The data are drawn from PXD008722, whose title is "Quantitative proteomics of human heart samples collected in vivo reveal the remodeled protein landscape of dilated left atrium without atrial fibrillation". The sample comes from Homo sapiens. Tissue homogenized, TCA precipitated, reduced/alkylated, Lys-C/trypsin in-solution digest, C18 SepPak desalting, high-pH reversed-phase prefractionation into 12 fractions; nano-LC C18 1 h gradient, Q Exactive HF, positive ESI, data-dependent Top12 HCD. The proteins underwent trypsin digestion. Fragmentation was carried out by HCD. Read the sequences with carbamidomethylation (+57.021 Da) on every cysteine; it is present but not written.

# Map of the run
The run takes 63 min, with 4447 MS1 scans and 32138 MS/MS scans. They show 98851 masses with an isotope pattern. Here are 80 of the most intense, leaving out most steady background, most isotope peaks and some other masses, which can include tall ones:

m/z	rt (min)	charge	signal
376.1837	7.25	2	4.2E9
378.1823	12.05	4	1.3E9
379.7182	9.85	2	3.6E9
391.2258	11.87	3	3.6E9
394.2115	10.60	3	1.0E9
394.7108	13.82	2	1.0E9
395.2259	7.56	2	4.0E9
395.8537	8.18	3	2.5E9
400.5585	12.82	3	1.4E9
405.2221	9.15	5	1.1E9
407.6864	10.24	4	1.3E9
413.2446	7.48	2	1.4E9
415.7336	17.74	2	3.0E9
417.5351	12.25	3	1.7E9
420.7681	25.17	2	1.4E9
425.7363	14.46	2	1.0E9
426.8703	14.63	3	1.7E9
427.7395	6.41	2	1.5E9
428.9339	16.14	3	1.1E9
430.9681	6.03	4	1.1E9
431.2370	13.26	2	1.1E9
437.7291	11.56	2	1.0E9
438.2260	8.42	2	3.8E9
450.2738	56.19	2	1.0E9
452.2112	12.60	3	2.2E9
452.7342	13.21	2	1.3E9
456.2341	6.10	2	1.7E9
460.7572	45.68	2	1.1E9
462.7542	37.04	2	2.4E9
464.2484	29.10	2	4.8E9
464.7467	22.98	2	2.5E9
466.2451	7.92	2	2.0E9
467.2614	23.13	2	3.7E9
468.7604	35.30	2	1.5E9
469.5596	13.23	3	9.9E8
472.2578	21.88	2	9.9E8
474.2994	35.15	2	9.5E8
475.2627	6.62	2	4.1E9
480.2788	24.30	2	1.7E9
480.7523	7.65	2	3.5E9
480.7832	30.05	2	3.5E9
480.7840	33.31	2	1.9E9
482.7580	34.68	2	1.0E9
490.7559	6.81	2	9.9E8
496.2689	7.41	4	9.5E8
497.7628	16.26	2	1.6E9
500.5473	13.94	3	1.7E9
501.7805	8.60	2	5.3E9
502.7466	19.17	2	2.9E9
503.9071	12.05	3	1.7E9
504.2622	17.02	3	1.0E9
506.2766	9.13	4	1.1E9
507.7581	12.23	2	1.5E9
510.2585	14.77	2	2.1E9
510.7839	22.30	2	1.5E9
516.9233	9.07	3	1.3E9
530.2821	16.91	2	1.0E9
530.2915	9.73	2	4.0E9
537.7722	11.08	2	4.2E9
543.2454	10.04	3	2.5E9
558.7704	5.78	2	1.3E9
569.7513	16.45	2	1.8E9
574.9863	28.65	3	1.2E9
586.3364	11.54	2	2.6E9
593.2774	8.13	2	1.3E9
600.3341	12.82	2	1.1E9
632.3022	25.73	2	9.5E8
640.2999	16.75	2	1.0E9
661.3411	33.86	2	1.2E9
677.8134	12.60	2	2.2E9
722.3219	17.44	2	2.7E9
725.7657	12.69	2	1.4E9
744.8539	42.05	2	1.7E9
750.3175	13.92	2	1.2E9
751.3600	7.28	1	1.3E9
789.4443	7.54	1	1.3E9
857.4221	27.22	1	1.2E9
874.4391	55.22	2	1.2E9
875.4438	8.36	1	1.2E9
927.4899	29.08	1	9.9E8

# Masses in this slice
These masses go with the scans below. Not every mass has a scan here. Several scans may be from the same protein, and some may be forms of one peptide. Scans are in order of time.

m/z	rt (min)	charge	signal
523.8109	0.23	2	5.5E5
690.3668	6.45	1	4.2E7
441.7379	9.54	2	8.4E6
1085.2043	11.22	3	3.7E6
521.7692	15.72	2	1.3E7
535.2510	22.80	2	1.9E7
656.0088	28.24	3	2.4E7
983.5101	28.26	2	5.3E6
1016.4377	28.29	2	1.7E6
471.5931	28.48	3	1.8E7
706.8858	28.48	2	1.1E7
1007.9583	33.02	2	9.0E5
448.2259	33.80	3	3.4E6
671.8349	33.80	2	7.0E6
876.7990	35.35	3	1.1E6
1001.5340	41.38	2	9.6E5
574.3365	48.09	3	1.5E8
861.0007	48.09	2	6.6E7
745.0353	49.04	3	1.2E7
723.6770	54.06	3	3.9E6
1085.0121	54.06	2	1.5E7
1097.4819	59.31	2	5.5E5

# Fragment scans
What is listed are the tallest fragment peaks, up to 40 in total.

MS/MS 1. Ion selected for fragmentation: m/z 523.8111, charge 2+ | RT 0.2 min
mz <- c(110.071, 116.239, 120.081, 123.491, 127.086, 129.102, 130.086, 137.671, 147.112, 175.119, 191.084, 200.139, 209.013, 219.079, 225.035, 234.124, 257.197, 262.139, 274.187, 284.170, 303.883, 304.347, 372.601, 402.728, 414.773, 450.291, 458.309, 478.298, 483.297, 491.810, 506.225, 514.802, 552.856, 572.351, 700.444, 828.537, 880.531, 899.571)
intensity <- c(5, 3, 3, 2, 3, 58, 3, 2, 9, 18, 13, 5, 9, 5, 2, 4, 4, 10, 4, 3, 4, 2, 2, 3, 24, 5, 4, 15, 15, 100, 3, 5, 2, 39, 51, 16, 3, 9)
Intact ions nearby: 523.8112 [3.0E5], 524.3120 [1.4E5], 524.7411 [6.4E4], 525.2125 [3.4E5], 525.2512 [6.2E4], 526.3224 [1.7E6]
Fragment ions:
175.119  y1+
191.084  a2+
200.139  AK internal
219.079  b2+
257.197  KK internal
274.187  y2+
414.773  y7++
450.291  y8++
458.309  y4+
491.810  precursor-CH4SO++
514.802  precursor-H2O++
572.351  y5+
700.444  y6+
828.537  y7+
899.571  y8+
ID: M[Oxidation]AKKNAIVR
Match probability: 99%
Source protein: Sarcoplasmic/endoplasmic reticulum calcium ATPase 2 (ATP2A2, P16615) (or a close relative)

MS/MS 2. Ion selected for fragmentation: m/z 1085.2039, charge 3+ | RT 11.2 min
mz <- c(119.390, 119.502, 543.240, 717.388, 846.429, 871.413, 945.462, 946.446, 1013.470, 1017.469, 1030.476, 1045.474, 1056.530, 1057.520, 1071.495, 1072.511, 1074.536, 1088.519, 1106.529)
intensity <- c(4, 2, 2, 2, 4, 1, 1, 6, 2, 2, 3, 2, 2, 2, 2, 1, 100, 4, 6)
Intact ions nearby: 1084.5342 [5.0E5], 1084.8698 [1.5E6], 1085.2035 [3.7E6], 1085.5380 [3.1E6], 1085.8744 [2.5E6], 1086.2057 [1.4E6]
Fragment ions: -
ID: unassigned

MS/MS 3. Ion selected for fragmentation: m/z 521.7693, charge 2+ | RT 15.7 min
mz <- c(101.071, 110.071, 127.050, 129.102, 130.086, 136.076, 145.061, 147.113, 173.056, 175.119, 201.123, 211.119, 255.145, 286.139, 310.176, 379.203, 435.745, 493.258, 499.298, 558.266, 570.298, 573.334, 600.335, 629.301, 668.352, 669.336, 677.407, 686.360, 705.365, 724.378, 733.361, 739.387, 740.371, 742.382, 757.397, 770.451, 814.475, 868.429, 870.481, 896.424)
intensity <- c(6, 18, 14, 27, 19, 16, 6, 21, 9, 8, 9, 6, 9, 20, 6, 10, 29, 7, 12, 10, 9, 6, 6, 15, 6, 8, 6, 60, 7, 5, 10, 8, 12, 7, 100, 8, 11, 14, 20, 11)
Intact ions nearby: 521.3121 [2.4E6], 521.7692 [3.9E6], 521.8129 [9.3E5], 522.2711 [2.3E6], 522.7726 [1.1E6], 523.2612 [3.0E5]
Fragment ions:
129.102  y1-H2O+
130.086  y1-NH3+
136.076  immonium Y
145.061  a2+
147.113  y1+
173.056  b2+
286.139  b3+
310.176  y2+
379.203  y6++
435.745  y7++
493.258  y8++
570.298  b6+
669.336  y5-NH3+
686.360  y5+
705.365  a7+
733.361  b7+
740.371  y6-NH3+
757.397  y6+
868.429  a8+
870.481  y7+
896.424  b8+
ID: GDLAGRYYK
Match probability: 99%
Source protein: Creatine kinase S-type, mitochondrial (CKMT2, P17540)

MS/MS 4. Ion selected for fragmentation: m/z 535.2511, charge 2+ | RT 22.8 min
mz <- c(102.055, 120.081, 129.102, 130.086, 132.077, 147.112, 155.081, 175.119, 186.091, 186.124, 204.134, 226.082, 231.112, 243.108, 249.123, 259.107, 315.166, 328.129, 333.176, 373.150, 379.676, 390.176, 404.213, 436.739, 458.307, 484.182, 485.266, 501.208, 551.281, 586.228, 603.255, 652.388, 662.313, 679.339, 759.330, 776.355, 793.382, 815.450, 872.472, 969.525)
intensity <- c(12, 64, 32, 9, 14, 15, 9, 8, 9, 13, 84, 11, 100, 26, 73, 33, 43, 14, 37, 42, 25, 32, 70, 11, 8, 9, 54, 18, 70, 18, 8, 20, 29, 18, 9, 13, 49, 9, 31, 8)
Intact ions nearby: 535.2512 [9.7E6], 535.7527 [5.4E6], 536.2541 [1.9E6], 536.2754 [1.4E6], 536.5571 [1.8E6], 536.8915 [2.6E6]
Fragment ions:
102.055  a1+
120.081  immonium F
129.102  y1-H2O+
130.086  y1-NH3+
147.112  y1+
186.124  y2-H2O+
204.134  y2+
243.108  NQ internal
249.123  a2+
259.107  b2-H2O+
315.166  y3-H2O+
333.176  y3+
373.150  b3-H2O+
390.176  FNQ internal
404.213  y4+
501.208  b4-H2O+
551.281  y5+
662.313  y6-NH3+
679.339  y6+
776.355  y7-NH3+
793.382  y7+
ID: EFNQFAEGK
Match probability: 99%
Source protein: Dysferlin (DYSF, O75923)

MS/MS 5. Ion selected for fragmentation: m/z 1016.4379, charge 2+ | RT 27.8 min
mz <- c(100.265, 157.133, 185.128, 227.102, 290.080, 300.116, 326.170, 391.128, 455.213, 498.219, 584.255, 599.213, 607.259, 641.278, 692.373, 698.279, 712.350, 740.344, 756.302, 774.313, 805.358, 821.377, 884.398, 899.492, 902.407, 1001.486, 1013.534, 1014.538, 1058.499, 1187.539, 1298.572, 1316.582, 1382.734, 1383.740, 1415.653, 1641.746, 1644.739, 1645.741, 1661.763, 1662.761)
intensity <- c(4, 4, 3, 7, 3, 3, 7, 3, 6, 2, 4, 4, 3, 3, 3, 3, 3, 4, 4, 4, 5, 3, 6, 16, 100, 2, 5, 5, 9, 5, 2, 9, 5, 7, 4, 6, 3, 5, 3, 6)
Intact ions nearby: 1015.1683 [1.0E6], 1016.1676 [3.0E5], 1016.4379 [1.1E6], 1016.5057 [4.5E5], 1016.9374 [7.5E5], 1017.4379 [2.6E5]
Fragment ions:
227.102  PE internal
290.080  b2+
326.170  PEV internal
391.128  b3+
455.213  PEVE internal
498.219  PPTSD internal
584.255  PEVEE internal
599.213  b5-H2O+
607.259  y5+
641.278  PEVEEG internal
698.279  b6-H2O+
805.358  y7+
821.377  y15++
884.398  y8-H2O+
902.407  y8+
1001.486  y9+
1058.499  y10+
1187.539  y11+
1298.572  y12-H2O+
1316.582  y12+
1415.653  y13+
1641.746  y15+
ID: ECTPEVEEGVPPTSDEEK
Match probability: 99%
Source protein: Small muscular protein (SMPX, Q9UHP9)

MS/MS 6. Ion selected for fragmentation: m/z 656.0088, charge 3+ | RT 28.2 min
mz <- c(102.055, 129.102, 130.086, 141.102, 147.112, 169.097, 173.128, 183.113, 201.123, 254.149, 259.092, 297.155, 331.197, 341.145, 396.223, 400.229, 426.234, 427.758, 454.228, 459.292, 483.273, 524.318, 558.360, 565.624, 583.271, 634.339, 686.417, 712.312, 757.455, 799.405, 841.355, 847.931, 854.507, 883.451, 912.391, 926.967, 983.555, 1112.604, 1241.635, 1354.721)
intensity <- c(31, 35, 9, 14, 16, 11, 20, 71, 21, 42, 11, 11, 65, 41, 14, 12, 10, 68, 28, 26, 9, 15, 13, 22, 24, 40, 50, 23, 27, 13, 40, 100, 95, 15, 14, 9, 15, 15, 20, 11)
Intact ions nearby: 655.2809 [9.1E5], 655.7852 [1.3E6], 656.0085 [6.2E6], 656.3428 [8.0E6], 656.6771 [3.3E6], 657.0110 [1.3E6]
Fragment ions:
102.055  immonium E
129.102  y1-H2O+
130.086  y1-NH3+
141.102  AP-CO internal
147.112  y1+
169.097  AP internal
173.128  a2+
183.113  b2-H2O+
201.123  b2+
254.149  b3-H2O+
259.092  EE internal
297.155  PAGA internal
331.197  y3+
341.145  PGGE internal
396.223  PAGAV internal
426.234  b5+
427.758  y9++
454.228  PGGEI internal
459.292  y4+
483.273  y10-H2O++
524.318  PAGAVK internal
558.360  y5+
565.624  y17+++
583.271  PGGEIE internal
686.417  y7+
757.455  y8+
799.405  y16++
847.931  y17++
854.507  y9+
883.451  y18++
926.967  y19++
983.555  y10+
1241.635  y12+
1354.721  y13+
ID: ISAPGGEIEEEPAGAVKPSK
Match probability: 99%
Source protein: Dysferlin (DYSF, O75923)

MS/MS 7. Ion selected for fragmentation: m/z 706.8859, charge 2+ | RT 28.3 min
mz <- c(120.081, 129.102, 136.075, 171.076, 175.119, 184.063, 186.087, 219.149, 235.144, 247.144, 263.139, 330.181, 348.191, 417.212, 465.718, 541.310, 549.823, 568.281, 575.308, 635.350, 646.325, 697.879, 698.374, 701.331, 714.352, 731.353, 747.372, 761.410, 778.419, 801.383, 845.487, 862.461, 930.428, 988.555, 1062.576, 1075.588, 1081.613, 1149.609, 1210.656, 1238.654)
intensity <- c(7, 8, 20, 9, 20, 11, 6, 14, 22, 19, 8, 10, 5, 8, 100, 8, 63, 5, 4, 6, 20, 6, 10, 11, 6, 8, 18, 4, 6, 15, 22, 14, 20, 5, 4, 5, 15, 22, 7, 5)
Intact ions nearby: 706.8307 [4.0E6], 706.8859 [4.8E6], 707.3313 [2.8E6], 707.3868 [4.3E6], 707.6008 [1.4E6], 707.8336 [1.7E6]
Fragment ions:
136.075  immonium Y
175.119  y1+
186.087  b3+
541.310  y9-NH3++
549.823  y9++
568.281  b6+
635.350  y5+
697.879  precursor-H2O++
698.374  precursor-NH3++
778.419  b8+
845.487  y7+
988.555  b10+
1075.588  b11+
1081.613  y9-NH3+
1210.656  y10-NH3+
1238.654  b12+
ID: GGAEPRPLPLSYR
Match probability: 99%
Source protein: sn-1-specific diacylglycerol lipase ABHD11 (ABHD11, Q8NFV4)

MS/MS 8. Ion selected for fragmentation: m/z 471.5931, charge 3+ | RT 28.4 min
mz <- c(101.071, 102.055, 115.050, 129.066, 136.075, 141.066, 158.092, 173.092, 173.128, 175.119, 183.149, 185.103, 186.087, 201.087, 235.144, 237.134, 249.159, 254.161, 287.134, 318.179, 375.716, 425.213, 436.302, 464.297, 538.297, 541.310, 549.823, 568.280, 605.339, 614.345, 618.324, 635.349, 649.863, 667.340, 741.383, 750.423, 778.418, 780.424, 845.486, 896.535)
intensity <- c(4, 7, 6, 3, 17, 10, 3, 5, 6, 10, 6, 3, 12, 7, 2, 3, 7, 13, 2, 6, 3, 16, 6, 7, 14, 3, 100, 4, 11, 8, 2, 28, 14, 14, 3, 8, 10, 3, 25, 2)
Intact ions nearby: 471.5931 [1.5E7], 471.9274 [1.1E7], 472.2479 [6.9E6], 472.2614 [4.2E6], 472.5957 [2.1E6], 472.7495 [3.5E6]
The same neutral mass as scan 7, at another charge and at about the same time. Shared peaks include scan 7's b3+, b6+, b8+, y1+, y5+, y7+ and y9++.
Fragment ions:
101.071  GA-CO internal
102.055  immonium E
115.050  b2+
129.066  GA internal
136.075  immonium Y
158.092  a3+
173.092  AE-CO internal
175.119  y1+
186.087  b3+
201.087  AE internal
254.161  PR internal
318.179  y5++
425.213  y3+
464.297  PRPL internal
538.297  y4+
541.310  y9-NH3++
549.823  y9++
568.280  b6+
605.339  y10-H2O++
614.345  y10++
618.324  y5-NH3+
635.349  y5+
649.863  y11++
750.423  a8+
778.418  b8+
845.486  y7+
ID: GGAEPRPLPLSYR
Match probability: 99%
Source protein: sn-1-specific diacylglycerol lipase ABHD11 (ABHD11, Q8NFV4)

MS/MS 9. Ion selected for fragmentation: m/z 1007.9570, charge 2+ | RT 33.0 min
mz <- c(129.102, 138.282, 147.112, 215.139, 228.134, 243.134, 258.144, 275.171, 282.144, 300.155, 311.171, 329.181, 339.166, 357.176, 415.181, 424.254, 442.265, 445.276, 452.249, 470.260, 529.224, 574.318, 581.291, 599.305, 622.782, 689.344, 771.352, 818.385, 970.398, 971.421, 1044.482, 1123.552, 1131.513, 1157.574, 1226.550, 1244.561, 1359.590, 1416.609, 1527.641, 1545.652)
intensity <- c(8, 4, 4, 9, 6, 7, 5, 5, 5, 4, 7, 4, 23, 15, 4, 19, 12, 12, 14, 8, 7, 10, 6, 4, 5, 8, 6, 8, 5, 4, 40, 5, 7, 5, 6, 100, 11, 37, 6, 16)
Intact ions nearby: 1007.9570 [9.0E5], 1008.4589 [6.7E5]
Fragment ions:
129.102  y1-H2O+
147.112  y1+
215.139  a2+
228.134  LGG internal
243.134  b2+
258.144  y2-NH3+
275.171  y2+
282.144  b3-H2O+
300.155  b3+
329.181  a4+
339.166  b4-H2O+
357.176  b4+
415.181  LEGD internal
442.265  a5+
445.276  y4+
452.249  b5-H2O+
470.260  b5+
574.318  y5+
581.291  b6-H2O+
599.305  b6+
622.782  y11++
689.344  y6+
771.352  b8+
818.385  y7+
971.421  b10+
1044.482  y9+
1131.513  y10+
1226.550  y11-H2O+
1244.561  y11+
1359.590  y12+
1416.609  y13+
1527.641  y14-H2O+
1545.652  y14+
ID: ELGGLEGDP[Oxidation]SPEEDEGIQK
Match probability: 90%
Source protein: Protein canopy homolog 3 (CNPY3, Q9BT09)

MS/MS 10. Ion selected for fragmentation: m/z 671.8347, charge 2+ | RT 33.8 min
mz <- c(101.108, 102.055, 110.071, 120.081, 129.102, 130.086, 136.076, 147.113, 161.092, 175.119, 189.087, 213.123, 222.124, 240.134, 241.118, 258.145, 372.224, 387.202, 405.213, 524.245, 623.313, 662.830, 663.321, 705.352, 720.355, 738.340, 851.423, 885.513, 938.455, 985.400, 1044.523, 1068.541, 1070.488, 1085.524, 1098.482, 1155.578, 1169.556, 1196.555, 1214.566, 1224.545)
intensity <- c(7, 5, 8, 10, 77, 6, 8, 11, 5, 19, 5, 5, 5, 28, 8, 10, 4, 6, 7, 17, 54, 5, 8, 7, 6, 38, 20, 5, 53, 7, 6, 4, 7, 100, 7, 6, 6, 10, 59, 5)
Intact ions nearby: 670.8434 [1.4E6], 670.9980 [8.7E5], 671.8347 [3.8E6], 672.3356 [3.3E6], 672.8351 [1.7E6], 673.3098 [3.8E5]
Fragment ions:
101.108  a1+
102.055  immonium E
120.081  immonium F
136.076  immonium Y
175.119  y1+
240.134  b2-H2O+
241.118  b2-NH3+
258.145  b2+
387.202  b3-H2O+
405.213  b3+
524.245  y4+
623.313  y5+
662.830  precursor-H2O++
663.321  precursor-NH3++
720.355  b6+
738.340  y6+
851.423  y7+
938.455  y8+
1085.524  y9+
1196.555  y10-H2O+
1214.566  y10+
ID: KEFSIDVGYER
Match probability: 99%
Source protein: Actin-related protein 3 (ACTR3, P61158)

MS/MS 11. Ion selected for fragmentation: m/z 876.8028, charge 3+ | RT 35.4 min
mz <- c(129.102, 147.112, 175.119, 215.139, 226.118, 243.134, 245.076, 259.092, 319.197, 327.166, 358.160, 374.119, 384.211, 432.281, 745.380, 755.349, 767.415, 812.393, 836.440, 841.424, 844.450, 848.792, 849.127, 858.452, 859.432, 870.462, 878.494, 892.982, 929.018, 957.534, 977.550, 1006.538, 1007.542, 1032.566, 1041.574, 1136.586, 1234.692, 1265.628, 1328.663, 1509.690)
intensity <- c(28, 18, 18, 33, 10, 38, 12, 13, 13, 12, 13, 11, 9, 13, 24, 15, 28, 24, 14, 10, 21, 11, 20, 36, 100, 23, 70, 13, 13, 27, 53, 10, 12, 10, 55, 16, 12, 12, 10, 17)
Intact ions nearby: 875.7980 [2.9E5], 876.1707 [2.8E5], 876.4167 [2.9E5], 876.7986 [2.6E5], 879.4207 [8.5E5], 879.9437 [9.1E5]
Fragment ions:
175.119  y1+
215.139  a2+
226.118  PQ internal
243.134  b2+
327.166  PQT internal
384.211  y7++
767.415  y7+
870.462  precursor-H2O+++
878.494  y17++
929.018  y18++
977.550  y9+
1032.566  y20-H2O++
1041.574  y20++
1234.692  y12+
ID: ELSSEPQTPPAQKGTVPLPTISGHR isolated at M+1
Match probability: 90%
Source protein: Microtubule-associated protein 1A (MAP1A, P78559)

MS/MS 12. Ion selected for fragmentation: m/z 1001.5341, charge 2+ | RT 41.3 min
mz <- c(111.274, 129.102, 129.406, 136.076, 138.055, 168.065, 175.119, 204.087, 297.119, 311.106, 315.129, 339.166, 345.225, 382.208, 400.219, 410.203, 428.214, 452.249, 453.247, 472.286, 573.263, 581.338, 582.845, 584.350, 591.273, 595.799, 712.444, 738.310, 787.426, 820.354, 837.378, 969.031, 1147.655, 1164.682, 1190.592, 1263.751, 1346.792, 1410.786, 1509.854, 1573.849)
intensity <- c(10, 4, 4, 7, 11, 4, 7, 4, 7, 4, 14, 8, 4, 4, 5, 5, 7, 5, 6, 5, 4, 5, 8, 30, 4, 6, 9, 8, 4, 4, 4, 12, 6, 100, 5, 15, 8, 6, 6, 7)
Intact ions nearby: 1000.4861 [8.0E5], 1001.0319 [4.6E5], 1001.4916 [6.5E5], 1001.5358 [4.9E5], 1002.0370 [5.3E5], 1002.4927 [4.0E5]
Fragment ions:
136.076  immonium Y
175.119  y1+
297.119  b3-H2O+
311.106  YM[Oxidation] internal
315.129  b3+
400.219  a4+
410.203  b4-H2O+
428.214  b4+
453.247  PQNI internal
573.263  b5-H2O+
581.338  PQNIK internal
582.845  y10++
584.350  y5+
591.273  b5+
712.444  y6+
738.310  b6+
787.426  y13++
820.354  b7-NH3+
837.378  b7+
969.031  precursor-CH4SO++
1147.655  y10-NH3+
1164.682  y10+
1263.751  y11+
1346.792  y12-CH4SO+
1410.786  y12+
1509.854  y13-CH4SO+
1573.849  y13+
ID: EANIYM[Oxidation]VPQNIKPALQR isolated at M+1
Match probability: 99%
Source protein: Dysferlin (DYSF, O75923)

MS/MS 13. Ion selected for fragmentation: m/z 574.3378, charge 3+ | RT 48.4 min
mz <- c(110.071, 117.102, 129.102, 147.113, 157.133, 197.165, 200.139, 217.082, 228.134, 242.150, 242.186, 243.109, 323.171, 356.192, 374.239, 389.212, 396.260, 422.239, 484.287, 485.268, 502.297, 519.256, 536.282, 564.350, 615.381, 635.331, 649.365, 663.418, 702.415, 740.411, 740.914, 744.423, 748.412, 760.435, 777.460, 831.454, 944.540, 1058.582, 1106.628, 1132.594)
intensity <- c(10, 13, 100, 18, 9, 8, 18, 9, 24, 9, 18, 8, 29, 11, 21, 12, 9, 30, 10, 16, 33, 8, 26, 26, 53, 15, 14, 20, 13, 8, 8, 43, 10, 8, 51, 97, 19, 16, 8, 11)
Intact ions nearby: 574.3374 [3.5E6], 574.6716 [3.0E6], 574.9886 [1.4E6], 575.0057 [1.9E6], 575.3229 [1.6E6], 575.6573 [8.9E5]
Fragment ions:
129.102  y1-H2O+
147.113  y1+
200.139  NL-CO internal
217.082  SE internal
228.134  NL internal
242.150  IQ internal
242.186  b2+
243.109  QN internal
323.171  PGPA internal
356.192  IQN internal
374.239  y3+
396.260  b4+
422.239  PGPAV internal
484.287  y4-H2O+
485.268  y4-NH3+
502.297  y4+
536.282  PGPAVN internal
564.350  b6+
615.381  y5+
663.418  b7+
740.411  y14++
740.914  y14++ 13C
744.423  y6+
760.435  b8-NH3+
777.460  b8+
831.454  y7+
944.540  y8+
1058.582  y9+
1106.628  b11+
ID: KLPGPAVNLSEIQNIK
Match probability: 99%
Source protein: Small muscular protein (SMPX, Q9UHP9)

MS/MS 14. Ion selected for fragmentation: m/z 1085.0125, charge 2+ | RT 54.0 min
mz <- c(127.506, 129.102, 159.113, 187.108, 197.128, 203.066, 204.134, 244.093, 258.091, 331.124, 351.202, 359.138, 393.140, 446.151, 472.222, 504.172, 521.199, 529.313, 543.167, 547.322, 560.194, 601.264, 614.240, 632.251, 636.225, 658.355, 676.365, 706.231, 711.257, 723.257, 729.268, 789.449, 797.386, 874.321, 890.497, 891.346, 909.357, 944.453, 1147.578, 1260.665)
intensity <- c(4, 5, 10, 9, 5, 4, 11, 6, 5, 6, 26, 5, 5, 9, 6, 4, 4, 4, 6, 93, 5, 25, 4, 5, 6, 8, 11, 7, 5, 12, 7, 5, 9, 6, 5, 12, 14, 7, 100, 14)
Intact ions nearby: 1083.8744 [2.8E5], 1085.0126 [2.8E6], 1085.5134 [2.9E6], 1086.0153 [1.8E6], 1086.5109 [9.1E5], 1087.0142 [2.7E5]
Fragment ions:
129.102  y1-H2O+
159.113  a2+
187.108  b2+
197.128  PV internal
203.066  SD internal
204.134  y2+
244.093  DQ internal
258.091  PC internal
331.124  SDQ internal
351.202  y3+
359.138  PCT internal
393.140  DNY internal
446.151  SDQD internal
472.222  IPCT internal
521.199  QDNY internal
547.322  y5+
601.264  PCTLE internal
614.240  b6-H2O+
632.251  b6+
658.355  y6-H2O+
676.365  y6+
729.268  b7-NH3+
789.449  y7+
890.497  y8+
891.346  b8-H2O+
909.357  b8+
1147.578  y10+
1260.665  y11+
ID: SVSDQDNYIPCTLEPVFGK
Match probability: 99%
Source protein: Dysferlin (DYSF, O75923)

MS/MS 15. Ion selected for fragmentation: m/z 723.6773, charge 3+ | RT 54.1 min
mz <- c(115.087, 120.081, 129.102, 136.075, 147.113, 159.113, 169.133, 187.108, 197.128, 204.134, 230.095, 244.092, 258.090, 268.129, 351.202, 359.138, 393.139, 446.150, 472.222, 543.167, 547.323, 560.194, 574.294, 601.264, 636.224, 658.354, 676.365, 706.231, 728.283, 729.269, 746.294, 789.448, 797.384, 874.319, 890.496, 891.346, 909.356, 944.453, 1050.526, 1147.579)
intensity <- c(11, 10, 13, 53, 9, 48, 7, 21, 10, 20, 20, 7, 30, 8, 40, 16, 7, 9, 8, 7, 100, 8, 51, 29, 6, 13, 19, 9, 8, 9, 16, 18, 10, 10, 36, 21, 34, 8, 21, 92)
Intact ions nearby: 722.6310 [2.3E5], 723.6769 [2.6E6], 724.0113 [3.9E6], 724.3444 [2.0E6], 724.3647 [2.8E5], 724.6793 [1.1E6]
The same neutral mass as scan 14, at another charge and at about the same time. The peaks in common include that scan's b8+, y2+, y3+, y5+, y6+, y7+, y8+ and y10+.
Fragment ions:
120.081  immonium F
129.102  y1-H2O+
136.075  immonium Y
147.113  y1+
159.113  a2+
169.133  PV-CO internal
187.108  b2+
197.128  PV internal
204.134  y2+
230.095  PC-CO internal
244.092  DQ internal
258.090  PC internal
351.202  y3+
359.138  PCT internal
393.139  DNY internal
446.150  SDQD internal
472.222  IPCT internal
547.323  y5+
574.294  y10++
601.264  PCTLE internal
658.354  y6-H2O+
676.365  y6+
728.283  b7-H2O+
729.269  b7-NH3+
746.294  b7+
789.448  y7+
890.496  y8+
891.346  b8-H2O+
909.356  b8+
1050.526  y9+
1147.579  y10+
ID: SVSDQDNYIPCTLEPVFGK
Match probability: 99%
Source protein: Dysferlin (DYSF, O75923)

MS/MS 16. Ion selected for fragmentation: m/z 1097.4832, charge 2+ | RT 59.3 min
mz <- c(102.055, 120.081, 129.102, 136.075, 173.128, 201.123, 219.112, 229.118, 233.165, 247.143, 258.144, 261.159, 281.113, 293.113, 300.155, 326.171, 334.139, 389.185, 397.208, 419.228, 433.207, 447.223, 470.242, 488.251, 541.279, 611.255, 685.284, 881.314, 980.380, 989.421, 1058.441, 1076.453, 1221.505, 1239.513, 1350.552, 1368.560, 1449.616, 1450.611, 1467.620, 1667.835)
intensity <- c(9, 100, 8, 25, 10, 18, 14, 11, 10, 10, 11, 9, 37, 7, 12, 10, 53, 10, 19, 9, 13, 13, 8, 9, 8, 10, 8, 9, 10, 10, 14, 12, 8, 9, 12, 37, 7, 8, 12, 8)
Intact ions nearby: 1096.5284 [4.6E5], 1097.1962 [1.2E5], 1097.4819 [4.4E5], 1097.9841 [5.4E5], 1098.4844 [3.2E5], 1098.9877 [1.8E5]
Fragment ions:
102.055  immonium E
120.081  immonium F
136.075  immonium Y
173.128  a2+
201.123  b2+
219.112  FA internal
229.118  EV internal
233.165  LF-CO internal
247.143  VF internal
258.144  b3+
261.159  LF internal
281.113  y2+
293.113  YE internal
300.155  ADL internal
334.139  FAD internal
389.185  b4+
433.207  VFAD internal
447.223  EVFA internal
470.242  b5-H2O+
488.251  b5+
541.279  b6-H2O+
989.421  b10+
1058.441  b11-H2O+
1076.453  b11+
1221.505  b12-H2O+
1239.513  b12+
1350.552  b13-H2O+
1368.560  b13+
1449.616  b14-H2O+
1450.611  b14-H2O+ 13C
1467.620  b14+
ID: TVGMVAGDEESYEVFADLFD
Match probability: 99%
Source protein: Creatine kinase S-type, mitochondrial (CKMT2, P17540)

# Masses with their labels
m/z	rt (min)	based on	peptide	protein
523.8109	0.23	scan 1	M[Oxidation]AKKNAIVR	ATP2A2 (or a close relative)
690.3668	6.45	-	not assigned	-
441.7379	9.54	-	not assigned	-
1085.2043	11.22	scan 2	not assigned	-
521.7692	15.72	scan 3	GDLAGRYYK	CKMT2
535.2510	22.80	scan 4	EFNQFAEGK	DYSF
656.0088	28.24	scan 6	ISAPGGEIEEEPAGAVKPSK	DYSF
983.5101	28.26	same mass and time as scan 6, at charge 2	ISAPGGEIEEEPAGAVKPSK	DYSF
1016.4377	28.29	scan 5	ECTPEVEEGVPPTSDEEK	SMPX
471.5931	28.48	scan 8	GGAEPRPLPLSYR	ABHD11
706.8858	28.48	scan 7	GGAEPRPLPLSYR	ABHD11
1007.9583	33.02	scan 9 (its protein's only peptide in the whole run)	ELGGLEGDP[Oxidation]SPEEDEGIQK	CNPY3 (rests on one peptide)
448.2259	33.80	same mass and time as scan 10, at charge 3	KEFSIDVGYER	ACTR3
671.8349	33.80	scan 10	KEFSIDVGYER	ACTR3
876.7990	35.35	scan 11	ELSSEPQTPPAQKGTVPLPTISGHR isolated at M+1	MAP1A
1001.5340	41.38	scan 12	EANIYM[Oxidation]VPQNIKPALQR isolated at M+1	DYSF
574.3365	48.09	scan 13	KLPGPAVNLSEIQNIK	SMPX
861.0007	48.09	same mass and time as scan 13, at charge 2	KLPGPAVNLSEIQNIK	SMPX
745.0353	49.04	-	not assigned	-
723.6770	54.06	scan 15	SVSDQDNYIPCTLEPVFGK	DYSF
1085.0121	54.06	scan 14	SVSDQDNYIPCTLEPVFGK	DYSF
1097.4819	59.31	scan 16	TVGMVAGDEESYEVFADLFD	CKMT2

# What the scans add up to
- Scans 3 and 16: 2 peptides of Creatine kinase S-type, mitochondrial (CKMT2, P17540). These scans cover residues 105-124 and 201-209 of its 419 residues.
- Scans 4, 6, 12, 14 and 15: 4 peptides of Dysferlin (DYSF, O75923). These scans cover residues 485-504, 866-874, 1315-1331 and 1611-1629 of its 2080 residues.
- Scans 5 and 13: 2 peptides of Small muscular protein (SMPX, Q9UHP9). These scans cover residues 37-54 and 62-77 of its 88 residues.